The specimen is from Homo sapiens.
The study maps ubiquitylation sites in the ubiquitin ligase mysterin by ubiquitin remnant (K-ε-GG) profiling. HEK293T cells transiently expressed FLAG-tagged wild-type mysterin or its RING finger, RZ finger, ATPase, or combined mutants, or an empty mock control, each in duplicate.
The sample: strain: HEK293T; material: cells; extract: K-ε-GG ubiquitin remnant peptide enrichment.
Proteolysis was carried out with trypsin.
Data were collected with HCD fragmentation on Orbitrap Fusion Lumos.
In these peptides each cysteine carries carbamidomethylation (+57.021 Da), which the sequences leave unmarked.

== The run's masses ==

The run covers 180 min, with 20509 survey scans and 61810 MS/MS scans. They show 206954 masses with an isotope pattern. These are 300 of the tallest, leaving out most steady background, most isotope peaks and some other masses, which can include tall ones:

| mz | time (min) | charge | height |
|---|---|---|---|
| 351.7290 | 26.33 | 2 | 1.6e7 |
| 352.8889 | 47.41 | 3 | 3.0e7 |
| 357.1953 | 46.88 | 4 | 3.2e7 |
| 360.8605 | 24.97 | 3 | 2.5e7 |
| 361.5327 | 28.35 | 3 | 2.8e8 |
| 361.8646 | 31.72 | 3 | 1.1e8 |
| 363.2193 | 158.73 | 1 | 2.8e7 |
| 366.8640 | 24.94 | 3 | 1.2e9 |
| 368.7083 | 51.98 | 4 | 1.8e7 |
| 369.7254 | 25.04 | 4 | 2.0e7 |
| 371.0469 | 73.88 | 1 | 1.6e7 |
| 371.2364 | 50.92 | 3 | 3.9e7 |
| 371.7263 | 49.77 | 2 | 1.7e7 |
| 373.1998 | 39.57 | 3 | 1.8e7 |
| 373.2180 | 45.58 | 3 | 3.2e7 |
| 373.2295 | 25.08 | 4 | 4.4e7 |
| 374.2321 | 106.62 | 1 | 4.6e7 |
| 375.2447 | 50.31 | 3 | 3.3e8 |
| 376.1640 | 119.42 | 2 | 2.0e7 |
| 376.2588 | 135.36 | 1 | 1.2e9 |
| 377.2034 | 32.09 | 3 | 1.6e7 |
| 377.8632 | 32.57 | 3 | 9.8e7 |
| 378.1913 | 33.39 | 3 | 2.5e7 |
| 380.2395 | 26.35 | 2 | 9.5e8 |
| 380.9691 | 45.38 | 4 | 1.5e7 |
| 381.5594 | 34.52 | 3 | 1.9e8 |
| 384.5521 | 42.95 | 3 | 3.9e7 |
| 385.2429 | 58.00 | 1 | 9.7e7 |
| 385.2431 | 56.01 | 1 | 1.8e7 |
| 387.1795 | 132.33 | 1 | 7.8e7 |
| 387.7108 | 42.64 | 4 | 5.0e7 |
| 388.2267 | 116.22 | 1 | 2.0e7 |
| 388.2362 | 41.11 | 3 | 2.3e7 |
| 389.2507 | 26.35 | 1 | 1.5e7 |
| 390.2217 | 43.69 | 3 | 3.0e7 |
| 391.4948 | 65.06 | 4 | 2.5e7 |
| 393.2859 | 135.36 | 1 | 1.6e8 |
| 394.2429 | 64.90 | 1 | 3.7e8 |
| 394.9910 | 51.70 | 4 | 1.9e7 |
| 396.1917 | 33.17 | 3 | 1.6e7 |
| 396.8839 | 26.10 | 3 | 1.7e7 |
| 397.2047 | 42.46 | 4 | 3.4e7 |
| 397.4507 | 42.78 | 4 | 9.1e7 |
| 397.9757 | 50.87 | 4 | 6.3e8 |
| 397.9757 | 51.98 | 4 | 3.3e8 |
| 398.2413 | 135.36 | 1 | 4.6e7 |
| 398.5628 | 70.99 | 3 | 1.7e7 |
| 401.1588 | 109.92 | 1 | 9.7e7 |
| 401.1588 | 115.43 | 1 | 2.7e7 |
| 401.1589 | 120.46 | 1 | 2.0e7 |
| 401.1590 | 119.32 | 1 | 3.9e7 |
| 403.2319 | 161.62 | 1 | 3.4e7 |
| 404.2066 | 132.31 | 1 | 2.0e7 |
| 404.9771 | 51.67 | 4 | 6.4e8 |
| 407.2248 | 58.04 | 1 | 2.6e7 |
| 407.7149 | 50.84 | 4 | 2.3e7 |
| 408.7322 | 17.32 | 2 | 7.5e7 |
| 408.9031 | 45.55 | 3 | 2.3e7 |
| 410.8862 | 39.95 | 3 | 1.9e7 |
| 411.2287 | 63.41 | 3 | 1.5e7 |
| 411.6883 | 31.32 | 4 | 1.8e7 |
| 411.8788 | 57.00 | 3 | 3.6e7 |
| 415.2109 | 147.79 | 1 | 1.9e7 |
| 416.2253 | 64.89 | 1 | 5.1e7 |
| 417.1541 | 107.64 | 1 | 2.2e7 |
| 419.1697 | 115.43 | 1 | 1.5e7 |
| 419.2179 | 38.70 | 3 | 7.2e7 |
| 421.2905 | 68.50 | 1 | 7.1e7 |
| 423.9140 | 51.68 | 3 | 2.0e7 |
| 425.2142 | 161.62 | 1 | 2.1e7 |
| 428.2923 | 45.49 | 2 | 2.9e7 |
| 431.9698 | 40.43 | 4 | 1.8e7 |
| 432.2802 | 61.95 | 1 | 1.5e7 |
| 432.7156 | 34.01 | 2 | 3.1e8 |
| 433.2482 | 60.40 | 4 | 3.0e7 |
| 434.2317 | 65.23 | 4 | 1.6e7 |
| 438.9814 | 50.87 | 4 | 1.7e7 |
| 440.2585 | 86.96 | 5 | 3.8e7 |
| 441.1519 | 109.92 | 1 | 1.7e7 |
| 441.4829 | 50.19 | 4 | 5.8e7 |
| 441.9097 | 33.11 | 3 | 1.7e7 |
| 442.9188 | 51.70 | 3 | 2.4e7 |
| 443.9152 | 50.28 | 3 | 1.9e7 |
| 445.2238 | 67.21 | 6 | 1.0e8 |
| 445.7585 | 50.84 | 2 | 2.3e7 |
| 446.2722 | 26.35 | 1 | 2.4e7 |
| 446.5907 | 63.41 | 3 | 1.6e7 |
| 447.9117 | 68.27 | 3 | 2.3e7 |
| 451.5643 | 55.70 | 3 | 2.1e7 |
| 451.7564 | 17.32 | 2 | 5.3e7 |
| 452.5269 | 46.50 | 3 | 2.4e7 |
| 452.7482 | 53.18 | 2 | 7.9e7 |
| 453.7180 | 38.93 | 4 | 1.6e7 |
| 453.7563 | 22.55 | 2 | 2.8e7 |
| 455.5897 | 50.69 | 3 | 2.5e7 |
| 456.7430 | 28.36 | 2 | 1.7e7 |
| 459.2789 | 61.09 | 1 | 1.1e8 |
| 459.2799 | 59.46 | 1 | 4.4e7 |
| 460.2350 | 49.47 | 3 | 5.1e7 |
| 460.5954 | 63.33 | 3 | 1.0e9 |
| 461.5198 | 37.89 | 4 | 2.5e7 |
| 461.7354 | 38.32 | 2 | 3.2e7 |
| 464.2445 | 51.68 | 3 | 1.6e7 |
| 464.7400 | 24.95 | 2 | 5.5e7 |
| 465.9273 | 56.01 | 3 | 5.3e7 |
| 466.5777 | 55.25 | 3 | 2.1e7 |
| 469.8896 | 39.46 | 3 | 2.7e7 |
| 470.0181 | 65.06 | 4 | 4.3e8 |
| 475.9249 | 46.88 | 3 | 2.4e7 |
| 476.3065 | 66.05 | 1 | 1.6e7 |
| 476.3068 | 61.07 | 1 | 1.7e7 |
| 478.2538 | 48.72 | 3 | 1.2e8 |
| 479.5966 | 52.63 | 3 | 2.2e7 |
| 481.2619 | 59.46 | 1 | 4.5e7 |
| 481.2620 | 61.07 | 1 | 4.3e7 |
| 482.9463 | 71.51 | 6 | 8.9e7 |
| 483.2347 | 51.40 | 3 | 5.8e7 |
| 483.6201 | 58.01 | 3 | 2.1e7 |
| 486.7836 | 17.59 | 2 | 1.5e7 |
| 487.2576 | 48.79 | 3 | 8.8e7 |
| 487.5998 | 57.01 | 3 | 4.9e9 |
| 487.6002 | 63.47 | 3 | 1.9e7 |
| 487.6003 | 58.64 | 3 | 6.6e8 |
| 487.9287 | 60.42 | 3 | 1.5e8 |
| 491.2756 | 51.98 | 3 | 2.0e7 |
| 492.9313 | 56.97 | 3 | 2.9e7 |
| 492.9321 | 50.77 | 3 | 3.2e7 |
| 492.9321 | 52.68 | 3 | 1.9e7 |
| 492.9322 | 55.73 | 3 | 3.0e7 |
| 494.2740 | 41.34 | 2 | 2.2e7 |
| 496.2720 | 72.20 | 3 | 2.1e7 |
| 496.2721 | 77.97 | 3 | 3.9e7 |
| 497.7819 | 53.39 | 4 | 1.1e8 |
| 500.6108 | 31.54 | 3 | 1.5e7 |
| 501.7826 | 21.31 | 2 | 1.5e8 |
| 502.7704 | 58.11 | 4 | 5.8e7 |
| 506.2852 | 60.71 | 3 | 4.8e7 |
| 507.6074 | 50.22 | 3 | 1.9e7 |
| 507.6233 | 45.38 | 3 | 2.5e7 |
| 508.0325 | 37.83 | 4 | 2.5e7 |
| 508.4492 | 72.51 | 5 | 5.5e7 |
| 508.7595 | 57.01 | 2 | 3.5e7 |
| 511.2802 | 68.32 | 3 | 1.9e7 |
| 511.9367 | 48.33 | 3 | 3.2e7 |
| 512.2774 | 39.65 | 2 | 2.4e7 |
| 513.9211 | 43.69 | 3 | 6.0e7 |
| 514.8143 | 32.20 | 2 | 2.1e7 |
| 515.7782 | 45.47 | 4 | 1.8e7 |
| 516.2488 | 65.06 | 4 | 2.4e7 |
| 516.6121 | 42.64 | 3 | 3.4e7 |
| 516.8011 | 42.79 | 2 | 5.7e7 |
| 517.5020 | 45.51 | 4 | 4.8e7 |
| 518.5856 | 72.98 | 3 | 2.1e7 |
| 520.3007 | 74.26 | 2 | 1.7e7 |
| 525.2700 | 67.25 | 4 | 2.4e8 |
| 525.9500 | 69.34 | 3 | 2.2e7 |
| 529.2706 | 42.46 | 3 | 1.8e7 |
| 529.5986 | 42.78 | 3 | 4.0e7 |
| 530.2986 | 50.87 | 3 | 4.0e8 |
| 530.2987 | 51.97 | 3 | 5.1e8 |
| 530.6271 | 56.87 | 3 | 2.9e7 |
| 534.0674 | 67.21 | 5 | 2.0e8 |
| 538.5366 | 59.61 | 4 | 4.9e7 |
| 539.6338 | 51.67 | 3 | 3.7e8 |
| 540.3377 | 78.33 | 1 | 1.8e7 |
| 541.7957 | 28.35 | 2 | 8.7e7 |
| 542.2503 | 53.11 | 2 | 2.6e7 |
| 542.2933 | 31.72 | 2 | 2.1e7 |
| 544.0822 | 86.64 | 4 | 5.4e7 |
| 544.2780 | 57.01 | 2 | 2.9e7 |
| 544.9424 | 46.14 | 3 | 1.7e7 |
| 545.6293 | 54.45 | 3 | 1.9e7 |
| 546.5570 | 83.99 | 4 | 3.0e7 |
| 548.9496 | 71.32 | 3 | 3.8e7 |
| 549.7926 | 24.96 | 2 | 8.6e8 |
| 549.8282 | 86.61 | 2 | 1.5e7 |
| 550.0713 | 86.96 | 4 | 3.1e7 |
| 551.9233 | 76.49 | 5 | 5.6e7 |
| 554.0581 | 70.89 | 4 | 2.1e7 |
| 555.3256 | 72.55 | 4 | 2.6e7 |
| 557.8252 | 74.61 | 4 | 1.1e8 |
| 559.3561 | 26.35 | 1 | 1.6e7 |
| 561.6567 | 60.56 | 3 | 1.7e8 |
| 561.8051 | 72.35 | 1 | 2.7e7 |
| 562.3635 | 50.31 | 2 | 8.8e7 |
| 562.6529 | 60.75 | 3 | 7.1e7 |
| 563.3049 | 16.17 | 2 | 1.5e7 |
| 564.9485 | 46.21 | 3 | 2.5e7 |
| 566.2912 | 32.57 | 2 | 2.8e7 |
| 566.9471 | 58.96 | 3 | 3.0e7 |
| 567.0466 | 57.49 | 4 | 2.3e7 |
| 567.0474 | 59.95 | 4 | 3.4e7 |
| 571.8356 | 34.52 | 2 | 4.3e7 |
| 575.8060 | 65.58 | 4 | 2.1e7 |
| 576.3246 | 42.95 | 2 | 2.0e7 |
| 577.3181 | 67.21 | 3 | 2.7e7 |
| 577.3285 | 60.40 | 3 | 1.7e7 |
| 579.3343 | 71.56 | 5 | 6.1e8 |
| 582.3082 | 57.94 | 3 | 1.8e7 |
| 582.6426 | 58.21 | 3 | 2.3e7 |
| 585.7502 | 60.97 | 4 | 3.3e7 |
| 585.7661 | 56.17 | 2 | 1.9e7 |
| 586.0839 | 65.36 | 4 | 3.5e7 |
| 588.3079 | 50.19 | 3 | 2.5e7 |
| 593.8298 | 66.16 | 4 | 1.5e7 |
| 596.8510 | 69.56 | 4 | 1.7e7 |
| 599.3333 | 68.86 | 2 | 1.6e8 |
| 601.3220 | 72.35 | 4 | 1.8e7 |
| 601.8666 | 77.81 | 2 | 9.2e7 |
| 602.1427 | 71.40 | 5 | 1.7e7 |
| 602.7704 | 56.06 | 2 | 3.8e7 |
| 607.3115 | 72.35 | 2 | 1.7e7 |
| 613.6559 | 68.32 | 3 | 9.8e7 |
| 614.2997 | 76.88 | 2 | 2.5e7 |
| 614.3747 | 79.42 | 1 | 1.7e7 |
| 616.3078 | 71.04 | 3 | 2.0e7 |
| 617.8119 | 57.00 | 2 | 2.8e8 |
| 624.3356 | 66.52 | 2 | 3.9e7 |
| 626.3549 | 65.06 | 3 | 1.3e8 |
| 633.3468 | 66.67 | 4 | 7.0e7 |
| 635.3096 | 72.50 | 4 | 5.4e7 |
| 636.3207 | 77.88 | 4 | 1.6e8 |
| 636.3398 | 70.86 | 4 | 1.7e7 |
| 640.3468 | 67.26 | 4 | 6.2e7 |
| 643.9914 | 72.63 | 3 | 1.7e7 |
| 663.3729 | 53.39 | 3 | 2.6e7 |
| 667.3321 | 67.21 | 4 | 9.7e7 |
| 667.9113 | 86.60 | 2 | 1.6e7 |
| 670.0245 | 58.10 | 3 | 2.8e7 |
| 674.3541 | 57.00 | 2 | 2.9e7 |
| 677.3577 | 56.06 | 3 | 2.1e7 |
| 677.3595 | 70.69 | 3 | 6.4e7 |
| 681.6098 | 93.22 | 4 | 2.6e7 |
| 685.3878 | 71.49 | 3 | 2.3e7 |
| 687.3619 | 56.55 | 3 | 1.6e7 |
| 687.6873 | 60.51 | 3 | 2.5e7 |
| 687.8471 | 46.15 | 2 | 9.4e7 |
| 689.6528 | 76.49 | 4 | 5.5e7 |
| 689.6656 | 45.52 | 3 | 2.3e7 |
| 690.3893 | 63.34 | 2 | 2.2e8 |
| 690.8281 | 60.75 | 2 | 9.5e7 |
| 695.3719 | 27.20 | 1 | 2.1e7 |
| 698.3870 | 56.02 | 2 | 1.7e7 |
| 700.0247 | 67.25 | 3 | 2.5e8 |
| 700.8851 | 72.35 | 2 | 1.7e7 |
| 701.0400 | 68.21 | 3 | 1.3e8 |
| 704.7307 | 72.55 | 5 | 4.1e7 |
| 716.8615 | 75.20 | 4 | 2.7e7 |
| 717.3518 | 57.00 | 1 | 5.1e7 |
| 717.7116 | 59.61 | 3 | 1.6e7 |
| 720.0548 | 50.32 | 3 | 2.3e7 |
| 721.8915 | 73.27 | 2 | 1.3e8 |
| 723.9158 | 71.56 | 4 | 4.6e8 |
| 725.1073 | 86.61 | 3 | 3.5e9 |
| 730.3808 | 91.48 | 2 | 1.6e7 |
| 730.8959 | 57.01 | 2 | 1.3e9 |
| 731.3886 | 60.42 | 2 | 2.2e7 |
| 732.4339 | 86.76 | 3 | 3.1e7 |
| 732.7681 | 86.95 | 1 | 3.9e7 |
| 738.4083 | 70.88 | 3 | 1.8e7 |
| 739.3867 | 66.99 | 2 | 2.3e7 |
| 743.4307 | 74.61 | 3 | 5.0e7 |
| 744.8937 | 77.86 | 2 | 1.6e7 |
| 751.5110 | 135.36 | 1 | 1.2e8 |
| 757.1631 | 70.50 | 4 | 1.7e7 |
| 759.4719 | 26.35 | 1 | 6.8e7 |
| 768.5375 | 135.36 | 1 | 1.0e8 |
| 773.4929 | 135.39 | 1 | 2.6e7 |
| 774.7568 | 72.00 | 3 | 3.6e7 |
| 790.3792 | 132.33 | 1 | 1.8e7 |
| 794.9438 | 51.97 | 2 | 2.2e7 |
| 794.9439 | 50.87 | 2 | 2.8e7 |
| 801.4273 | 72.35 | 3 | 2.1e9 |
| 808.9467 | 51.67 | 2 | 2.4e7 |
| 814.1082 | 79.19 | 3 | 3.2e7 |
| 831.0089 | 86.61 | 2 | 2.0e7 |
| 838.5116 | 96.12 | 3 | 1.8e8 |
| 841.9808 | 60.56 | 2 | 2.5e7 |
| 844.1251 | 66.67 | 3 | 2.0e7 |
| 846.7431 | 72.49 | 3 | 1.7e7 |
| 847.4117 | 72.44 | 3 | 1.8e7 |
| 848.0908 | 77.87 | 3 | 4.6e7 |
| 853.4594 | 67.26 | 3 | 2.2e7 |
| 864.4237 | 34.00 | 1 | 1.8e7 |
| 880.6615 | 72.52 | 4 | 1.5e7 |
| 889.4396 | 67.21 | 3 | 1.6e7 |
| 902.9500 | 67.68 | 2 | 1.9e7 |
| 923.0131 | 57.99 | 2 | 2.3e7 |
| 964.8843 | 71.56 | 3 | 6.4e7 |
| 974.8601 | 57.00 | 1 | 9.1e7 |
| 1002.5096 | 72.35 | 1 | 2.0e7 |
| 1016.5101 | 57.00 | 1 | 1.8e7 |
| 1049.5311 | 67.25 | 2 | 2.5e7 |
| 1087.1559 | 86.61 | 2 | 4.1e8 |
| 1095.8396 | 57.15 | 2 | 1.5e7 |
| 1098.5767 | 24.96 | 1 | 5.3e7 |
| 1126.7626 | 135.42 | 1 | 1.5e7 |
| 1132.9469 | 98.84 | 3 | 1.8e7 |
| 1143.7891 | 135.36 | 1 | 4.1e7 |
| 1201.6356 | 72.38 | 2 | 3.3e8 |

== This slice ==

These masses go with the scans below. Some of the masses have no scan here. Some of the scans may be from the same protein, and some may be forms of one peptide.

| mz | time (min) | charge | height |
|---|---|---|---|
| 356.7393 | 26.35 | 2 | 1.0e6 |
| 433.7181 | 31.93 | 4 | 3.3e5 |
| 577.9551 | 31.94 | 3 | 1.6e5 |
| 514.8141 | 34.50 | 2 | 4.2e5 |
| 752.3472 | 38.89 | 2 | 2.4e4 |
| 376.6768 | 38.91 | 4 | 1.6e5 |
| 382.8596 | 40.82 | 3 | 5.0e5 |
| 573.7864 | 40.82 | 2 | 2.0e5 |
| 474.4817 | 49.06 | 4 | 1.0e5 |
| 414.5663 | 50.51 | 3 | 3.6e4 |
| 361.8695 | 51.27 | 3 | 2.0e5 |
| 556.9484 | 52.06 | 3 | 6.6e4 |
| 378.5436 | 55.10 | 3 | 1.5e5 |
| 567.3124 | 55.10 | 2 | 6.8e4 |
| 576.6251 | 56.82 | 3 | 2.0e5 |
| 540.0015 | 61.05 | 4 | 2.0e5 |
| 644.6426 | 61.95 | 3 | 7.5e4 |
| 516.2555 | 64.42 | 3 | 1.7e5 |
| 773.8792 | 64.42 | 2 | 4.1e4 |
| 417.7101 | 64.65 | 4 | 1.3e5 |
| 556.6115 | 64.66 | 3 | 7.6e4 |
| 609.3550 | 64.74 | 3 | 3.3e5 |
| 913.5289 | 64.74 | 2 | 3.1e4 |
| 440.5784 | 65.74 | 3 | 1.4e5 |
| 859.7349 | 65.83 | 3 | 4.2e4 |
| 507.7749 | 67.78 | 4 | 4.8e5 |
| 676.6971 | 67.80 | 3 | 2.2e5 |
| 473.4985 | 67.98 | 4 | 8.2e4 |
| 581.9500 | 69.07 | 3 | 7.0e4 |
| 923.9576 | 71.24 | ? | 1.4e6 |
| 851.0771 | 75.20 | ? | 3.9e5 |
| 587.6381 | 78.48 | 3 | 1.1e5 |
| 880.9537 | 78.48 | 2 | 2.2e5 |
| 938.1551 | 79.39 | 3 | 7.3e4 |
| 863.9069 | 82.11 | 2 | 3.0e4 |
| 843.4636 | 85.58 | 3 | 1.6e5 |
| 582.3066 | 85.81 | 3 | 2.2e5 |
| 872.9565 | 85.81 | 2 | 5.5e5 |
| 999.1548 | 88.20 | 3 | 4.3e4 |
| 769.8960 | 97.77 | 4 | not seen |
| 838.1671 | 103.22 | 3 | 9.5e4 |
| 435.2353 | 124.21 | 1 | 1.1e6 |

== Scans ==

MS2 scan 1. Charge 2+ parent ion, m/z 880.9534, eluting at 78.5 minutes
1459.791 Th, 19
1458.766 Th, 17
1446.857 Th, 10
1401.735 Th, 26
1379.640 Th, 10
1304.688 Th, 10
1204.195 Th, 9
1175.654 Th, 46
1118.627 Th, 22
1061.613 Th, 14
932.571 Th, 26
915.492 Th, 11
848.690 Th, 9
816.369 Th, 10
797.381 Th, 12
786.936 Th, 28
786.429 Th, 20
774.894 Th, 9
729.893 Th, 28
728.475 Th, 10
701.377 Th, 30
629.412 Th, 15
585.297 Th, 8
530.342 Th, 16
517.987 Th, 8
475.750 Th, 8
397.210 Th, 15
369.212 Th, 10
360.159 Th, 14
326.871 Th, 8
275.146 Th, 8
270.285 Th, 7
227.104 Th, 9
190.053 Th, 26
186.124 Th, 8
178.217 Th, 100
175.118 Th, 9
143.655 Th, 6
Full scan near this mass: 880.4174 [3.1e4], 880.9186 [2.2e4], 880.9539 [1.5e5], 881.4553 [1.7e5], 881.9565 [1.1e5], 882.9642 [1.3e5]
Plausible peptides:
#1 (ac)-M(ox)LGPEGGEGFVVK(gg)LR, near certain
From: Heterogeneous nuclear ribonucleoprotein F (HNRNPF, P52597)
Fragment assignments: y1 175.118, b1 190.053, internal PE 227.104, a2 275.146, b3 360.159, internal LGPE 397.210, y3 530.342, y4 629.412, y12^2+ 701.377, y5 728.475, y13^2+ 729.893, y14^2+ 786.429, y14^2+ isotope 786.936, y7 932.571, y8 1061.613, y9 1118.627, y10 1175.654, y11 1304.688, y12 1401.735, y13 1458.766

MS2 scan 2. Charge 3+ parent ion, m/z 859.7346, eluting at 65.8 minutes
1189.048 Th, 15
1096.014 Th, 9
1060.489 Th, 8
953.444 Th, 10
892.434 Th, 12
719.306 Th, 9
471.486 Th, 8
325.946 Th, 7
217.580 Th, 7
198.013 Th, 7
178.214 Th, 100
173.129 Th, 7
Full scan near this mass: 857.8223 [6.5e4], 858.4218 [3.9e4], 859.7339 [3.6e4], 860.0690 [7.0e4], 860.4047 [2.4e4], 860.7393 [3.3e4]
Plausible peptides:
#1 VTGEADVEFATHEEAVAAMSK(gg)DR, toss-up
From: Heterogeneous nuclear ribonucleoprotein F (HNRNPF, P52597), if the peptide is right
Fragment assignments: a2 173.129, y7 892.434, y16^2+ 953.444, y18^2+ 1060.489, y19^2+ 1096.014, y21^2+ 1189.048

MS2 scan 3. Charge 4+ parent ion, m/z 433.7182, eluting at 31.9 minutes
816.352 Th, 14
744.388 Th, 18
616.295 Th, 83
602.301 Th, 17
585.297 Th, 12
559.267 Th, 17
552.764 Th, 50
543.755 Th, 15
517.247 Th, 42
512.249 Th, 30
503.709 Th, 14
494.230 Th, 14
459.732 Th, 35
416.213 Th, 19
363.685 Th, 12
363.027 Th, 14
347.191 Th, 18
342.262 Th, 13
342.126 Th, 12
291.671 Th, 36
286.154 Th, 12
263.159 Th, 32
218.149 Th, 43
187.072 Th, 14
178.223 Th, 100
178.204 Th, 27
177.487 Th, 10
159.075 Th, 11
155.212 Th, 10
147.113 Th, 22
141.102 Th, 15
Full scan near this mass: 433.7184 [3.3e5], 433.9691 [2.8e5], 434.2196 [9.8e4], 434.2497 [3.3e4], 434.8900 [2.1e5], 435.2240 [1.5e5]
Plausible peptides:
#1 QGTK(gg)VADSSKGPDEAK, near certain
From: Heterogeneous nuclear ribonucleoprotein Q (SYNCRIP, O60506)
Fragment assignments: y1 147.113, internal GT 159.075, internal AD 187.072, y2 218.149, y3 347.191, y8^2+ 416.213, y9^2+ 459.732, b4-NH3 512.249, y10^2+ 517.247, y11-H2O^2+ 543.755, y11^2+ 552.764, y5 559.267, y12^2+ 602.301, y6 616.295, y7 744.388

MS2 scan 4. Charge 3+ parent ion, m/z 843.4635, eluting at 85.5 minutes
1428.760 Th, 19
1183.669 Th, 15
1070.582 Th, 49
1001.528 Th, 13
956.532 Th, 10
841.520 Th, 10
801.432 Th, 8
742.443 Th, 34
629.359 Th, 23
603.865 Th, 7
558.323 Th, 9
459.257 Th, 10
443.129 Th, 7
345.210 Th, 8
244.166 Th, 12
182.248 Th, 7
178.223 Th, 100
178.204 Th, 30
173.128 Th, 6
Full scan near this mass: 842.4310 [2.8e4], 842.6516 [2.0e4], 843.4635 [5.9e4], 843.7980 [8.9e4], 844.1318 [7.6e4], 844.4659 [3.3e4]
Plausible peptides:
#1 VTSGAK(gg)IMVVGSTINDVLAVNTPK, near certain
From: Ubiquitin domain-containing protein UBFD1 (UBFD1, O14562)
Fragment assignments: a2 173.128, y2 244.166, y3 345.210, y4 459.257, y5 558.323, y6 629.359, y7 742.443, y8 841.520, y9 956.532, b9 1001.528, y10 1070.582, y11 1183.669, y14 1428.760

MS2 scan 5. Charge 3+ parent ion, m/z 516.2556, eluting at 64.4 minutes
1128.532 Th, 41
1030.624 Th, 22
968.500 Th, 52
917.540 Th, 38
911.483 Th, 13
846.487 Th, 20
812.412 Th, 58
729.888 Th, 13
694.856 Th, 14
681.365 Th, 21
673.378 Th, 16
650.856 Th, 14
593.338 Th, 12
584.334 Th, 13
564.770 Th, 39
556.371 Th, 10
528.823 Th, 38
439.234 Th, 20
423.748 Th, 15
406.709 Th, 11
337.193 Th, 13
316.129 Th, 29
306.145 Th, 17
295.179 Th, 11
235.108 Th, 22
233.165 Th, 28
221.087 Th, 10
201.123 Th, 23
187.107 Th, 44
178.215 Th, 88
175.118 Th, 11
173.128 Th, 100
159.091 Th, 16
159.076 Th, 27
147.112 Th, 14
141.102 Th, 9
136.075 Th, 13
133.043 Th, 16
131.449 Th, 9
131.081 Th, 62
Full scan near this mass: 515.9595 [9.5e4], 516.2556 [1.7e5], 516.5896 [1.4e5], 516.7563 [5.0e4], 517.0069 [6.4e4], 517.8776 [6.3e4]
Plausible peptides:
#1 SAFLCGVMK(gg)TYR, near certain
From: Heterogeneous nuclear ribonucleoprotein Q (SYNCRIP, O60506) (or a close relative)
Fragment assignments: a2 131.081, imm C(cam) 133.043, imm Y 136.075, b2 159.076, y1 175.118, b3 306.145, y5^2+ 406.709, y3 439.234, y8^2+ 564.770, y4 681.365, y10^2+ 694.856, y5 812.412, y6 911.483, y7 968.500, y8 1128.532

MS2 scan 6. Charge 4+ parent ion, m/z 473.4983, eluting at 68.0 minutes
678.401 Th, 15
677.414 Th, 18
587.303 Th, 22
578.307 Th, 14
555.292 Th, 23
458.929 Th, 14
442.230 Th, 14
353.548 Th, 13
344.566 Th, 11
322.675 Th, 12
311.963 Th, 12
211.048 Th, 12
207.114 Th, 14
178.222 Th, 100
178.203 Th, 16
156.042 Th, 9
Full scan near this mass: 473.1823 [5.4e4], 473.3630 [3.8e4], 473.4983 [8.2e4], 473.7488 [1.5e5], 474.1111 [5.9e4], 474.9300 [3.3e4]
Plausible peptides:
#1 VLNDYLEETHLK(gg)FR, toss-up
From: Ras GTPase-activating-like protein IQGAP3 (IQGAP3, Q86VI3), if the peptide is right
Fragment assignments: b4 442.230, y8-H2O^2+ 578.307, y8^2+ 587.303, y4 677.414

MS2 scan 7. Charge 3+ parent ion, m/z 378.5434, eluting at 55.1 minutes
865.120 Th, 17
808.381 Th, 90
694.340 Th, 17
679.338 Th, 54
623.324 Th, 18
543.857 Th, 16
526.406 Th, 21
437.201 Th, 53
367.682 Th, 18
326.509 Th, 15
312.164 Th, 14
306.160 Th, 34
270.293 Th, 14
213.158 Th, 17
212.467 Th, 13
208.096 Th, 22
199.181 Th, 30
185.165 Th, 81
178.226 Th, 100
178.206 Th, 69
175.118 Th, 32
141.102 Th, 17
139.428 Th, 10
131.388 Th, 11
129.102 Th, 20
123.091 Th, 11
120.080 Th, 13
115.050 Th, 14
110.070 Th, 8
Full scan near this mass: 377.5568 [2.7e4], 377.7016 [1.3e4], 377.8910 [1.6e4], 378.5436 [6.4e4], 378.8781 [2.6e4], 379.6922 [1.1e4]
Plausible peptides:
#1 VLIEK(gg)MMR, near certain
From: Ras-related protein Rab-7L1 (RAB29, O14966)
Fragment assignments: y1 175.118, a2 185.165, b2 213.158, y2 306.160, y3 437.201, y4 679.338, y5 808.381

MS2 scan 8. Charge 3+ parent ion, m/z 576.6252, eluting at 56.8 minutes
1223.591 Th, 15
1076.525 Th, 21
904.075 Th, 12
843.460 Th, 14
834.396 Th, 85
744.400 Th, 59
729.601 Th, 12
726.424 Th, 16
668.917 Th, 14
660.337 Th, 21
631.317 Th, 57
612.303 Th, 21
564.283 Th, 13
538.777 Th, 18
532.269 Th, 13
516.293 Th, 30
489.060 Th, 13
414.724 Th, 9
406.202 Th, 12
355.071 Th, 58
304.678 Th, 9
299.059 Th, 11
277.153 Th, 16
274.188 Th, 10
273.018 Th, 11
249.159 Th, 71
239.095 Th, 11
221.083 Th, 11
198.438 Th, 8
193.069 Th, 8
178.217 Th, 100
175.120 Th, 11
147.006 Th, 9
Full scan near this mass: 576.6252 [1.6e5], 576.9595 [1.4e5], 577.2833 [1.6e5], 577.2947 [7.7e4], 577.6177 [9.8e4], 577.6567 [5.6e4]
Plausible peptides:
#1 YIEVFK(gg)SSQEEVR, near certain
From: Heterogeneous nuclear ribonucleoprotein F (HNRNPF, P52597)
Fragment assignments: y1 175.120, a2 249.159, y2 274.188, b2 277.153, b3 406.202, y4 532.269, y8^2+ 538.777, y9^2+ 612.303, y5 660.337, y7 834.396, y8 1076.525, y9 1223.591

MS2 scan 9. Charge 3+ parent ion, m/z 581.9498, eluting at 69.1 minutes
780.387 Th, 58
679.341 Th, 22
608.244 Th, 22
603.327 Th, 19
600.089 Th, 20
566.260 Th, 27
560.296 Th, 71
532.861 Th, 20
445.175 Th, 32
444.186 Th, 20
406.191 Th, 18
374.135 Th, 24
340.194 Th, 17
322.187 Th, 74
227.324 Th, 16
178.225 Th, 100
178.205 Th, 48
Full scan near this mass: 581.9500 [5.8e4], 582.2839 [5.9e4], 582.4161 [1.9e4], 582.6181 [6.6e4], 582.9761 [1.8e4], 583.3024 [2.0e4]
Plausible peptides:
#1 QFDAYPK(gg)TLEDFR, very likely
From: Endoplasmic reticulum-Golgi intermediate compartment protein 3 (ERGIC3, Q9Y282)
Fragment assignments: y2 322.187, b3-NH3 374.135, b4-H2O 444.186, b4-NH3 445.175, y8^2+ 560.296, y4 566.260, y5 679.341, y6 780.387

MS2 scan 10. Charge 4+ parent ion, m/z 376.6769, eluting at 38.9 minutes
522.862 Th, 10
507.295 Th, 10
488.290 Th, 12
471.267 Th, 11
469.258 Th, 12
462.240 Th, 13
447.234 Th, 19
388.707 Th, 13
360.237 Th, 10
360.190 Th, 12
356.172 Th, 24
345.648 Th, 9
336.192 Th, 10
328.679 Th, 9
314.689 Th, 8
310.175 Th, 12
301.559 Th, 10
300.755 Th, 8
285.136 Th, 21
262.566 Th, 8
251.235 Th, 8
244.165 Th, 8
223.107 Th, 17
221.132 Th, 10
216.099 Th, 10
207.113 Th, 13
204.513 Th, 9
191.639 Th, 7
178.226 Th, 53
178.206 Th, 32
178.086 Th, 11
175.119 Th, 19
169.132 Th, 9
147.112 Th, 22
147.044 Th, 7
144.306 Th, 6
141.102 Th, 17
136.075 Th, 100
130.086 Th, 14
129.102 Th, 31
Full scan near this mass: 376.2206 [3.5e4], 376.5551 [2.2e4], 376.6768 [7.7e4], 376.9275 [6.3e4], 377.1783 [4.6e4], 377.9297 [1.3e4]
Plausible peptides:
#1 YSQDSFSK(gg)HYK, near certain
From: Ras-related protein Rab-7L1 (RAB29, O14966)
Fragment assignments: y1-H2O 129.102, y1-NH3 130.086, imm Y 136.075, y1 147.112, a2 223.107, y2 310.175, y5^2+ 388.707, y3 447.234, y6^2+ 462.240

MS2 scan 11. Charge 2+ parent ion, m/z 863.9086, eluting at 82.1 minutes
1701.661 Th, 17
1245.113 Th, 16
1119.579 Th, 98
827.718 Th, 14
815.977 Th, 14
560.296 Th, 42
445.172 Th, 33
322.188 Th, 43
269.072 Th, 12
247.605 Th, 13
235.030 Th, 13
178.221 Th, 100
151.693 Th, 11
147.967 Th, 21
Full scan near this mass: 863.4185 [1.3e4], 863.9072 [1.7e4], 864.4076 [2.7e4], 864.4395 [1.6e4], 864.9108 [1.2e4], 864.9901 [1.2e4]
Plausible peptides:
#1 (pyro)-QFDAYPK(gg)TLEDFR, very likely
From: Endoplasmic reticulum-Golgi intermediate compartment protein 3 (ERGIC3, Q9Y282)
Fragment assignments: y2 322.188, b4 445.172, y8^2+ 560.296, y8 1119.579

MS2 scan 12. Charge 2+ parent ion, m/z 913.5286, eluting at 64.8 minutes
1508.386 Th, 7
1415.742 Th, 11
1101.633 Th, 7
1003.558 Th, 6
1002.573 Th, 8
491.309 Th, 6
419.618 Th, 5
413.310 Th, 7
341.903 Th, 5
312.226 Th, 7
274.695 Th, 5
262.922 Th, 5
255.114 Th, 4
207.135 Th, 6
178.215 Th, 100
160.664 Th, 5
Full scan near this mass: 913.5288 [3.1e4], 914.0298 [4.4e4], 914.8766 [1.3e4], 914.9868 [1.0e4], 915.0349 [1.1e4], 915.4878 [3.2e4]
Plausible peptides:
#1 VLVVGDAAVGK(gg)TSLVQR, very likely
From: Ras-related protein Rab-7L1 (RAB29, O14966)
Fragment assignments: b3 312.226, y8 1002.573, y9 1101.633, y13 1415.742

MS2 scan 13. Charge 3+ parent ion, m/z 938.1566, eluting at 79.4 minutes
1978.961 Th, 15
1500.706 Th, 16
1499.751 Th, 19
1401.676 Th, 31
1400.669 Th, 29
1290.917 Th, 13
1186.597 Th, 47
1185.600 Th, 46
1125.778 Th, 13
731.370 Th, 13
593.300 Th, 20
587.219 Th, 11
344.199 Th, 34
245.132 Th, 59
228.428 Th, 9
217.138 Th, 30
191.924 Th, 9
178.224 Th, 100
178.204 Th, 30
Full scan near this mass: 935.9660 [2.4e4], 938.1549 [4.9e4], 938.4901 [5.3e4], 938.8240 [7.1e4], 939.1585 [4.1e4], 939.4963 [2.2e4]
Plausible peptides:
#1 IMVVGSTINDVLAVNTPK(gg)DAAQQDAK, toss-up
From: Ubiquitin domain-containing protein UBFD1 (UBFD1, O14562), if the peptide is right
Fragment assignments: a2 217.138, b2 245.132, b3 344.199, y10^2+ 593.300, y7 731.370, y10 1185.600, y10 isotope 1186.597, y12 1400.669, y12 isotope 1401.676, y13 1499.751

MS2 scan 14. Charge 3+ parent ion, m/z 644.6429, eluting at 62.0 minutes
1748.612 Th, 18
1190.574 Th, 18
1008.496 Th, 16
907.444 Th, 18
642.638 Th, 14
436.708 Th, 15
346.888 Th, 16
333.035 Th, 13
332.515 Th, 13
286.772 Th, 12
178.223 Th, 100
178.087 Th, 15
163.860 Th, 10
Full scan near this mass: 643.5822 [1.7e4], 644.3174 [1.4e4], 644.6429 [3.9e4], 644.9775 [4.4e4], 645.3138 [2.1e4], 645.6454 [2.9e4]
Plausible peptides:
#1 FSK(gg)ENGFTGWTETSVK, toss-up
From: Ras-related protein Rab-7L1 (RAB29, O14966), if the peptide is right
Fragment assignments: y8 907.444, y9 1008.496

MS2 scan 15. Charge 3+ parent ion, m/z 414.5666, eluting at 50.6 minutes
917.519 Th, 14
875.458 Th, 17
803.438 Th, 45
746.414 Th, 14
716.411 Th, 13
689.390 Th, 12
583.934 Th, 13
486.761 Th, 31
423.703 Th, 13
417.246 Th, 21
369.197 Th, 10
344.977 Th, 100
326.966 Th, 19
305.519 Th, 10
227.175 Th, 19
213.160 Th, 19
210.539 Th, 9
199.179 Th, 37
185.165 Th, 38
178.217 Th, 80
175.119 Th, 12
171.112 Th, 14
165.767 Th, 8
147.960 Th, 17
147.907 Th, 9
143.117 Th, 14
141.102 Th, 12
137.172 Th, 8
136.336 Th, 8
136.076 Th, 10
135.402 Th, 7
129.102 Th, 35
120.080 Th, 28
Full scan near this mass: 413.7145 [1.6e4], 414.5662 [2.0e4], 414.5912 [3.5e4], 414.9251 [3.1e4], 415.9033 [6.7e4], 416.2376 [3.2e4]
Plausible peptides:
#1 GLVPEDK(gg)TLR, very likely
From: Ubiquitin domain-containing protein UBFD1 (UBFD1, O14562)
Fragment assignments: a2 143.117, b2 171.112, y1 175.119, y7^2+ 486.761, y5 746.414, y6 875.458

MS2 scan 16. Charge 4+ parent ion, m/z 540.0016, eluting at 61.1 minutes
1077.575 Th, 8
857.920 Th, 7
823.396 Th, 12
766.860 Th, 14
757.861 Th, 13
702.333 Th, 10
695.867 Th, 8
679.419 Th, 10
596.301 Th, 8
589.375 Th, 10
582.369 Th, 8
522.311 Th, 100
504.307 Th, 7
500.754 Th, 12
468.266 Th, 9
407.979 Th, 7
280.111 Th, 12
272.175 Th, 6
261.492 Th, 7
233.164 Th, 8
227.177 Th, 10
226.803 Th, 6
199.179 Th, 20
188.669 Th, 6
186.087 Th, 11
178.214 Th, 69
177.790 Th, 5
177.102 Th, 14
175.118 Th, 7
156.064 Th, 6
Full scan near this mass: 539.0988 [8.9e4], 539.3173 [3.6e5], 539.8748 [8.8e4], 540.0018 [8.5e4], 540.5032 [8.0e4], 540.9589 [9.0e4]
Plausible peptides:
#1 GFCFLEYEDHK(gg)TAAQAR, very likely
From: Heterogeneous nuclear ribonucleoprotein Q (SYNCRIP, O60506)
Fragment assignments: y1 175.118, a2 177.102, y11^2+ 702.333, y12-H2O^2+ 757.861, y12^2+ 766.860, y13^2+ 823.396

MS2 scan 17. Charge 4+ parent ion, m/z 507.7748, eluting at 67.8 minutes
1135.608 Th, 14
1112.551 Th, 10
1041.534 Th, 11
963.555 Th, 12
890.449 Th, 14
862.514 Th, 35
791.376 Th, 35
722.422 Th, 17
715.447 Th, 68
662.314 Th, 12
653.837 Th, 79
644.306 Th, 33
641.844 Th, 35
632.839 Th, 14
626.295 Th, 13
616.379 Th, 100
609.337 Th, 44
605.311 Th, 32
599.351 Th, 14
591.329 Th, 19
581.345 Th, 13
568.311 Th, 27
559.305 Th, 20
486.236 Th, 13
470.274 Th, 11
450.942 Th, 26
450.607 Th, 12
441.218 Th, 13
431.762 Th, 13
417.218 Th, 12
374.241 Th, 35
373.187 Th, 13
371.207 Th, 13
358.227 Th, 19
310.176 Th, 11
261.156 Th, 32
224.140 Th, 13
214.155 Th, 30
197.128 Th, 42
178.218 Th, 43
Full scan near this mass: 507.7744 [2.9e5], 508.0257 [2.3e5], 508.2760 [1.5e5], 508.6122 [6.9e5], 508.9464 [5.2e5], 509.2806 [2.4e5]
Plausible peptides:
#1 IHSITGLPPAMQK(gg)VMYK, very likely
From: Ubiquitin domain-containing protein UBFD1 (UBFD1, O14562)
Fragment assignments: y2 310.176, y3 441.218, internal QK(gg)V 470.274, a6 581.345, b6-H2O 591.329, y9^2+ 605.311, b6 609.337, y10^2+ 653.837, b7 722.422, y7 1041.534

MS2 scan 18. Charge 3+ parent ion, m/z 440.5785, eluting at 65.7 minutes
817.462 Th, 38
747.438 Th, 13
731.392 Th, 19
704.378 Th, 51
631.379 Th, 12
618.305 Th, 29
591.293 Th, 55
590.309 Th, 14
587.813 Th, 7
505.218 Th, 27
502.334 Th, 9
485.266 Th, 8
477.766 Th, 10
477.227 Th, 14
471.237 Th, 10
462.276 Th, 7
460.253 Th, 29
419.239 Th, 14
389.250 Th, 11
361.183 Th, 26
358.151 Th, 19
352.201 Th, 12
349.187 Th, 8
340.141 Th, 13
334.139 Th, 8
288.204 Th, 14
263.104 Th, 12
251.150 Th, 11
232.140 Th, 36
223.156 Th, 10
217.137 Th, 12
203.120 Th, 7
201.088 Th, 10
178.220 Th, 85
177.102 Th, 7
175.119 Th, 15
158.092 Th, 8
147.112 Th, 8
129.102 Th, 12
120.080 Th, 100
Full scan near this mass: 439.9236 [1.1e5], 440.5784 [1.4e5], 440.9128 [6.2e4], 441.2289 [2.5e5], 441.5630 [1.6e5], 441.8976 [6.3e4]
Plausible peptides:
#1 FDAELLEIK(gg)K, likely
From: RWD domain-containing protein 1 (RWDD1, Q9H446), if the peptide is right
Fragment assignments: imm F 120.080, y1-H2O 129.102, y1 147.112, b2 263.104, b3 334.139, y2 389.250, y3 502.334, y4 631.379
Probably mixed in: FGYHIIMVEGR, 3+, precursor 441.23. Ions: y1 175.119, y2 232.140, y3 361.183, y4 460.253, b4 505.218, y5 591.293, b5 618.305, y6 704.378, b6 731.392, y7 817.462

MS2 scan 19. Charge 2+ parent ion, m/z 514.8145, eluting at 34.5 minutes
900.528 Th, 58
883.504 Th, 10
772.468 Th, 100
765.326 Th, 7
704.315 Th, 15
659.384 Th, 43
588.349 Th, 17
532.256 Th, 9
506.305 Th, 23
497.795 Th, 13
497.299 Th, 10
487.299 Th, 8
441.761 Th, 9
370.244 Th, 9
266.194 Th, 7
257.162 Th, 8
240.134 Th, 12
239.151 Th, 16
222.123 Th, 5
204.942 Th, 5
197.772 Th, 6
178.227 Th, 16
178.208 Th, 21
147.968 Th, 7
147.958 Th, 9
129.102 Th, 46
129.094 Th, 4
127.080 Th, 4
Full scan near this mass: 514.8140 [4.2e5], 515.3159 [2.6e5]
Plausible peptides:
#1 QKIRDQLK, toss-up
From: Septin-1 (SEPTIN1, Q8WYJ6), if the peptide is right
Fragment assignments: y1-H2O 129.102, b2-H2O 239.151, b2-NH3 240.134, b2 257.162, b3 370.244, b7^2+ 441.761, precursor-NH3^2+ 506.305, y5 659.384, y6 772.468

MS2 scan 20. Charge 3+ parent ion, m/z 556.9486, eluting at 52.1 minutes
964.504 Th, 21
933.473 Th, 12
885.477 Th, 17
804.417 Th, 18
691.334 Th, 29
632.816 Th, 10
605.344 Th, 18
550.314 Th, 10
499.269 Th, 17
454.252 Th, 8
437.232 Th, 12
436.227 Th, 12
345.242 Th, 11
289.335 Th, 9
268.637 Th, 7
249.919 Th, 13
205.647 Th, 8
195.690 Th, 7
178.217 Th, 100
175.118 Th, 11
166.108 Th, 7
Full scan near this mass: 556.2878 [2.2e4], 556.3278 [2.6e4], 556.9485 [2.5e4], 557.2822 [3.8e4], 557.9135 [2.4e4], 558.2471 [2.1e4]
Plausible peptides:
#1 HPVSALMEICNK(gg)R, very likely
From: Protein SON (SON, P18583)
Fragment assignments: y1 175.118, b6 605.344, y4 691.334, y5 804.417

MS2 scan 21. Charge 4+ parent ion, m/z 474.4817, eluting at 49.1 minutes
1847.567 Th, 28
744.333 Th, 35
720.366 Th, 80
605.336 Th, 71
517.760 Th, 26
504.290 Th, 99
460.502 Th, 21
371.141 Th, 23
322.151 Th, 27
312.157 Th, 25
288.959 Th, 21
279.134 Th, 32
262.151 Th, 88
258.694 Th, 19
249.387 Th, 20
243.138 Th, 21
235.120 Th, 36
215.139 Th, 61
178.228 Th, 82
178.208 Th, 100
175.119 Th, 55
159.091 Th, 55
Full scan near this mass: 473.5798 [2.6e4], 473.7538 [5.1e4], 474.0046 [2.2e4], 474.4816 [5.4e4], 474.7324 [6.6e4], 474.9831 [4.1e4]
Plausible peptides:
#1 IESPHPVDWNDTK(gg)SR, very likely
From: ATP-dependent DNA/RNA helicase DHX36 (DHX36, Q9H2U1)
Fragment assignments: imm W 159.091, y1 175.119, a2 215.139, internal PH 235.120, b2 243.138, y2 262.151, b3-H2O 312.157, internal SPH 322.151, y3 504.290, y4 605.336, y5 720.366

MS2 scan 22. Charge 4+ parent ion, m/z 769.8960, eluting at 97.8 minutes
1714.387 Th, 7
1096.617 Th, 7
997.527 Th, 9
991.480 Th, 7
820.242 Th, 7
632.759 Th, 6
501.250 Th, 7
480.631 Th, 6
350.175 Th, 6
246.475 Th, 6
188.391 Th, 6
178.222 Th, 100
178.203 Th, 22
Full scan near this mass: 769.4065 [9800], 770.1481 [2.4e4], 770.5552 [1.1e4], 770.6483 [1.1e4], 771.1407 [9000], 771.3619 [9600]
Plausible peptides:
#1 ATLAEK(gg)FPDATDSEVYKVVGNLLYYR, long shot
#2 ATLAEKFPDATDSEVYK(gg)VVGNLLYYR, long shot
From: Ras GTPase-activating-like protein IQGAP3 (IQGAP3, Q86VI3), if the peptide is right
Fragment assignments for the leading candidate: y3 501.250, y8 997.527, y9 1096.617

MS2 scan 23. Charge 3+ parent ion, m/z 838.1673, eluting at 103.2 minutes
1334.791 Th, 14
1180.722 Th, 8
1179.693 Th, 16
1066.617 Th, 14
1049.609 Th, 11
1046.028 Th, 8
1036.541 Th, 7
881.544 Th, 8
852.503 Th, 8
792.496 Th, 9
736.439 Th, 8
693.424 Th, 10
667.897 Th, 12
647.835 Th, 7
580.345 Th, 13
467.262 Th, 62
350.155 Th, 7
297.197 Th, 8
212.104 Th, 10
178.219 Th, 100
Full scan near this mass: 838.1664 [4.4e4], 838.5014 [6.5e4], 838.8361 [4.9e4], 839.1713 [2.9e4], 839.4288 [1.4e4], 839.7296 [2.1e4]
Plausible peptides: none found

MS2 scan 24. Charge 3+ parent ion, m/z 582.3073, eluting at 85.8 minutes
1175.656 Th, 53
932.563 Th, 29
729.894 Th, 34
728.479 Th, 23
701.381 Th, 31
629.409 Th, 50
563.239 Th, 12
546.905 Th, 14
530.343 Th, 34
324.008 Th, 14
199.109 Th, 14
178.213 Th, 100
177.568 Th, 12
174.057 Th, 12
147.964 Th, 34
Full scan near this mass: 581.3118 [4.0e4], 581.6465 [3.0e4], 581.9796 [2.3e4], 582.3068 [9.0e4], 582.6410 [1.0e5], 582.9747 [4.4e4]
Against scan 1, the neutral mass is about 15.99 Da lighter. Shared peaks include that scan's y3, y4, y5, y7, y10, y12^2+ and y13^2+. Shifted by that mass: that scan's b1 to 174.057.
Plausible peptides:
#1 (ac)-MLGPEGGEGFVVK(gg)LR, near certain
From: Heterogeneous nuclear ribonucleoprotein F (HNRNPF, P52597)
Fragment assignments: b1 174.057, y3 530.343, y4 629.409, y12^2+ 701.381, y5 728.479, y13^2+ 729.894, y7 932.563, y10 1175.656

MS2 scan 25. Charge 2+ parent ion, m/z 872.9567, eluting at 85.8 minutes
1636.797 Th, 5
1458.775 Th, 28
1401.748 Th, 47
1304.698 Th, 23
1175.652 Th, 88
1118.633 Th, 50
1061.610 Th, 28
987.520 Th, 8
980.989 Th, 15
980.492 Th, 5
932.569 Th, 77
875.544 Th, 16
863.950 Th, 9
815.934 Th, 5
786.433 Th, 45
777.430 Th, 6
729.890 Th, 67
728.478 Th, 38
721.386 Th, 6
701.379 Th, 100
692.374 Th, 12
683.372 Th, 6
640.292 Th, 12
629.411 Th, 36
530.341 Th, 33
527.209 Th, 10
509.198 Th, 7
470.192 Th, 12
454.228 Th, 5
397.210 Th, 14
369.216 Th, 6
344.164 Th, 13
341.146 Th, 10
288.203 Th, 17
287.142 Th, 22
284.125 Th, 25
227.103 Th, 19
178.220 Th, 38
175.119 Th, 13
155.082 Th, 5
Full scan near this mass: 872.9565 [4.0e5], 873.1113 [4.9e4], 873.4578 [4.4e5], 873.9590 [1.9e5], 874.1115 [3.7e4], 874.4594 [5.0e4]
The same neutral mass as scan 24, at another charge and at about the same time. Recurring here: that scan's y3, y4, y5, y7, y10, y12^2+ and y13^2+.
Plausible peptides:
#1 (ac)-MLGPEGGEGFVVK(gg)LR, near certain
From: Heterogeneous nuclear ribonucleoprotein F (HNRNPF, P52597)
Fragment assignments: internal GP 155.082, y1 175.119, internal PE 227.103, internal GPE 284.125, b2 287.142, y2 288.203, internal GPEG 341.146, b3 344.164, internal LGPE 397.210, internal PEGGE 470.192, internal PEGGEG 527.209, y3 530.341, y4 629.411, y12-H2O^2+ 692.374, y12^2+ 701.379, y5 728.478, y13^2+ 729.890, y14-H2O^2+ 777.430, y14^2+ 786.433, precursor-H2O^2+ 863.950, y6 875.544, y7 932.569, y8 1061.610, y9 1118.633, y10 1175.652, y11 1304.698, y12 1401.748, y13 1458.775

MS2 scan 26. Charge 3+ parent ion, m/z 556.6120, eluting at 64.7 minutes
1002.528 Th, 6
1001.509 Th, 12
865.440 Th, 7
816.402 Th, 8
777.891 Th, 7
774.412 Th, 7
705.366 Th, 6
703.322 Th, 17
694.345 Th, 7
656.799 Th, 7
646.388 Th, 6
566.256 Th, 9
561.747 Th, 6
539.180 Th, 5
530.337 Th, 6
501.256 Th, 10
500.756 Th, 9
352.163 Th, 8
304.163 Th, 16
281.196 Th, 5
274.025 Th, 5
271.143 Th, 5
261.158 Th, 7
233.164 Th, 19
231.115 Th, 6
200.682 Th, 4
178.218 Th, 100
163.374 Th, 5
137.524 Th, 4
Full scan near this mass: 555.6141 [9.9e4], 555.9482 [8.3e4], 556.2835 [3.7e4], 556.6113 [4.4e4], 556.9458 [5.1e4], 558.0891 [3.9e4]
Plausible peptides:
#1 LK(gg)DYAFIHFDER, near certain
From: Heterogeneous nuclear ribonucleoprotein Q (SYNCRIP, O60506)
Fragment assignments: y2 304.163, y5^2+ 352.163, y4 566.256, y10^2+ 656.799, y5 703.322, b5 705.366, y6 816.402

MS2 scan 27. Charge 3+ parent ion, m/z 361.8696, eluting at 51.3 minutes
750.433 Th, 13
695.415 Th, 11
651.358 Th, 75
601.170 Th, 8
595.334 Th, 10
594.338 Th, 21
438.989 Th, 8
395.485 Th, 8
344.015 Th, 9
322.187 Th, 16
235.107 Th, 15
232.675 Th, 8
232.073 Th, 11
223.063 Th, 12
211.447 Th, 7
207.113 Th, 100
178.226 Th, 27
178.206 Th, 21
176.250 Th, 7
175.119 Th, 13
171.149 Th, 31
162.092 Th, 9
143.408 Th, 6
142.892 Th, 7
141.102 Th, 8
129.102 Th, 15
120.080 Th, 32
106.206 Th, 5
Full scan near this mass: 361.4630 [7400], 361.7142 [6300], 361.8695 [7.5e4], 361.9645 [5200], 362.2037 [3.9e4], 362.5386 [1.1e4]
Plausible peptides:
#1 SFVVSK(gg)FR, near certain
From: Protein SON (SON, P18583)
Fragment assignments: imm F 120.080, y1 175.119, a2 207.113, b2 235.107, y2 322.187, y4 651.358, y5 750.433

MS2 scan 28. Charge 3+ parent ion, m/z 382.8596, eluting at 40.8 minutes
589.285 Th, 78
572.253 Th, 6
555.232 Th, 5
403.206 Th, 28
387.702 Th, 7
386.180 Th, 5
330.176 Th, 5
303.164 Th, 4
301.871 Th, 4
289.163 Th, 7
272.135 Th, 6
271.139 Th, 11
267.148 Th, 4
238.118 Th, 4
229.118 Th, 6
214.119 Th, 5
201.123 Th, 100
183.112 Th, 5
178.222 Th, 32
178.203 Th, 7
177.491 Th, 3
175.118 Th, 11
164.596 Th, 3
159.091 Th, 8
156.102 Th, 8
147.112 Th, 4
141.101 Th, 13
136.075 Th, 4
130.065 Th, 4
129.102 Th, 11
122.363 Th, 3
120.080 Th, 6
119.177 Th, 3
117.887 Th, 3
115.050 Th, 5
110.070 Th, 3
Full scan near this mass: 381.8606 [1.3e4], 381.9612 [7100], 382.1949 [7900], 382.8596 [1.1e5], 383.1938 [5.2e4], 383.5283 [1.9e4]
Plausible peptides:
#1 DISK(gg)WNNR, near certain
From: PRA1 family protein 3 (ARL6IP5, O75915)
Fragment assignments: imm W 159.091, y1 175.118, a2 201.123, b2 229.118, b4-NH3^2+ 271.139, y2-NH3 272.135, y2 289.163, internal SK(gg) 330.176, y3-NH3 386.180, y3 403.206, y4-NH3 572.253, y4 589.285

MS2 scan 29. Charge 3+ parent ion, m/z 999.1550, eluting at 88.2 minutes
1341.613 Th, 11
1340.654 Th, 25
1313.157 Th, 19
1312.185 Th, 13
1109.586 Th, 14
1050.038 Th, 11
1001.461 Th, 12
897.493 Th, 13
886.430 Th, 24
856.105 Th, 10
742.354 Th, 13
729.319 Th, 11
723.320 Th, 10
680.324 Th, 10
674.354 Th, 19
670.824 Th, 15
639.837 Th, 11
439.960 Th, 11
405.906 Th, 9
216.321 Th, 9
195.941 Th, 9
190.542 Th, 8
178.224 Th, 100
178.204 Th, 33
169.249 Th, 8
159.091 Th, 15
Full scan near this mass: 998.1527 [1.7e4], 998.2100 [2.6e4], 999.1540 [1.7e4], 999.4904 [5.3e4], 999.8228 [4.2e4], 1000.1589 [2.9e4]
Plausible peptides:
#1 VK(gg)VWGNVGTVEWADPIEDPDPEVMAK, toss-up
From: Heterogeneous nuclear ribonucleoprotein Q (SYNCRIP, O60506), if the peptide is right
Fragment assignments: imm W 159.091, y12^2+ 670.824, y6 674.354, y8 886.430, b7 897.493, y9 1001.461

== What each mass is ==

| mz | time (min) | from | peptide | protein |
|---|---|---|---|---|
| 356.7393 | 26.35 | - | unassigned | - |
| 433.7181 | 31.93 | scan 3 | QGTK(gg)VADSSKGPDEAK | SYNCRIP |
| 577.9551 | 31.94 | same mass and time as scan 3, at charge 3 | QGTK(gg)VADSSKGPDEAK | SYNCRIP |
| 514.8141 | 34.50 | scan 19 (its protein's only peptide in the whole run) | QKIRDQLK (uncertain) | SEPTIN1, if the peptide is right (rests on one peptide) |
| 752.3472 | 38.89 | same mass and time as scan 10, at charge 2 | YSQDSFSK(gg)HYK | RAB29 |
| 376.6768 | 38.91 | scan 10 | YSQDSFSK(gg)HYK | RAB29 |
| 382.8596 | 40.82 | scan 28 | DISK(gg)WNNR | ARL6IP5 |
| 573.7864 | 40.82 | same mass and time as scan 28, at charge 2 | DISK(gg)WNNR | ARL6IP5 |
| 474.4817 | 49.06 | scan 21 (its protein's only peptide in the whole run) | IESPHPVDWNDTK(gg)SR | DHX36 (rests on one peptide) |
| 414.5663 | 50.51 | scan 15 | GLVPEDK(gg)TLR | UBFD1 |
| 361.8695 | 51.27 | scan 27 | SFVVSK(gg)FR | SON |
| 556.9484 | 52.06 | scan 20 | HPVSALMEICNK(gg)R | SON |
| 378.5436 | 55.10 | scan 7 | VLIEK(gg)MMR | RAB29 |
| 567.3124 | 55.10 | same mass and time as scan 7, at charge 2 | VLIEK(gg)MMR | RAB29 |
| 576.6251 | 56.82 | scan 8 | YIEVFK(gg)SSQEEVR | HNRNPF |
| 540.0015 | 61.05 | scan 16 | GFCFLEYEDHK(gg)TAAQAR | SYNCRIP |
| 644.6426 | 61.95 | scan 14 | FSK(gg)ENGFTGWTETSVK (uncertain) | RAB29, if the peptide is right |
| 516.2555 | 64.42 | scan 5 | SAFLCGVMK(gg)TYR | SYNCRIP (or a close relative) |
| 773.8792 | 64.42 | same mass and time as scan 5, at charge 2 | SAFLCGVMK(gg)TYR | SYNCRIP (or a close relative) |
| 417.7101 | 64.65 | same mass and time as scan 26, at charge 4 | LK(gg)DYAFIHFDER | SYNCRIP |
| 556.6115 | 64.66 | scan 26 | LK(gg)DYAFIHFDER | SYNCRIP |
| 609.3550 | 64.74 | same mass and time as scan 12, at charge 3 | VLVVGDAAVGK(gg)TSLVQR | RAB29 |
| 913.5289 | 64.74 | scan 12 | VLVVGDAAVGK(gg)TSLVQR | RAB29 |
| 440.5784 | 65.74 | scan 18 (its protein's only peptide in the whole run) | FDAELLEIK(gg)K (uncertain) | RWDD1, if the peptide is right (rests on one peptide) |
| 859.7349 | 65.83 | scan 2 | VTGEADVEFATHEEAVAAMSK(gg)DR (uncertain) | HNRNPF, if the peptide is right |
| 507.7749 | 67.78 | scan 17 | IHSITGLPPAMQK(gg)VMYK | UBFD1 |
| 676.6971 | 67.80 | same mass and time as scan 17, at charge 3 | IHSITGLPPAMQK(gg)VMYK | UBFD1 |
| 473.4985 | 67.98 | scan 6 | VLNDYLEETHLK(gg)FR (uncertain) | IQGAP3, if the peptide is right |
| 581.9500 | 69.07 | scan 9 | QFDAYPK(gg)TLEDFR | ERGIC3 |
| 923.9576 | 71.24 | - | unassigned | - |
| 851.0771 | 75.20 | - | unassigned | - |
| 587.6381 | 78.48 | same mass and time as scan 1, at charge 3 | (ac)-M(ox)LGPEGGEGFVVK(gg)LR | HNRNPF |
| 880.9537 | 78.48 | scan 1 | (ac)-M(ox)LGPEGGEGFVVK(gg)LR | HNRNPF |
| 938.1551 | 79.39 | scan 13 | IMVVGSTINDVLAVNTPK(gg)DAAQQDAK (uncertain) | UBFD1, if the peptide is right |
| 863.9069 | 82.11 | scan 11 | (pyro)-QFDAYPK(gg)TLEDFR | ERGIC3 |
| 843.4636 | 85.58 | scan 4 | VTSGAK(gg)IMVVGSTINDVLAVNTPK | UBFD1 |
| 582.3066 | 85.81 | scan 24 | (ac)-MLGPEGGEGFVVK(gg)LR | HNRNPF |
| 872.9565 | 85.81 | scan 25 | (ac)-MLGPEGGEGFVVK(gg)LR | HNRNPF |
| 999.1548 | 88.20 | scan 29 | VK(gg)VWGNVGTVEWADPIEDPDPEVMAK (uncertain) | SYNCRIP, if the peptide is right |
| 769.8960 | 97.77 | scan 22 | ATLAEK(gg)FPDATDSEVYKVVGNLLYYR (only a guess) | IQGAP3, if the peptide is right |
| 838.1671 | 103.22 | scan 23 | unassigned | - |
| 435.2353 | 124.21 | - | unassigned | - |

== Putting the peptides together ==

- Scans 1, 8, 24 and 25: 2 peptides of Heterogeneous nuclear ribonucleoprotein F (HNRNPF, P52597). These scans cover residues 2-16 and 180-192 of its 415 residues. Scan 2 may belong here too.
- Scans 3, 5, 16 and 26: 4 peptides of Heterogeneous nuclear ribonucleoprotein Q (SYNCRIP, O60506). These scans cover residues 92-103, 108-123, 287-303 and 370-381 of its 623 residues. 1 of the peptides could also come from a close relative. Scan 29 may belong here too.
- Scans 4, 15 and 17: 3 peptides of Ubiquitin domain-containing protein UBFD1 (UBFD1, O14562). These scans cover residues 114-140 and 144-167 of its 309 residues. Scan 13 may belong here too.
- Scans 7, 10 and 12: 3 peptides of Ras-related protein Rab-7L1 (RAB29, O14966). These scans cover residues 10-37 and 168-175 of its 203 residues. Scan 14 may belong here too.
- Scans 20 and 27: 2 peptides of Protein SON (SON, P18583). These scans cover residues 11-18 and 2371-2383 of its 2426 residues.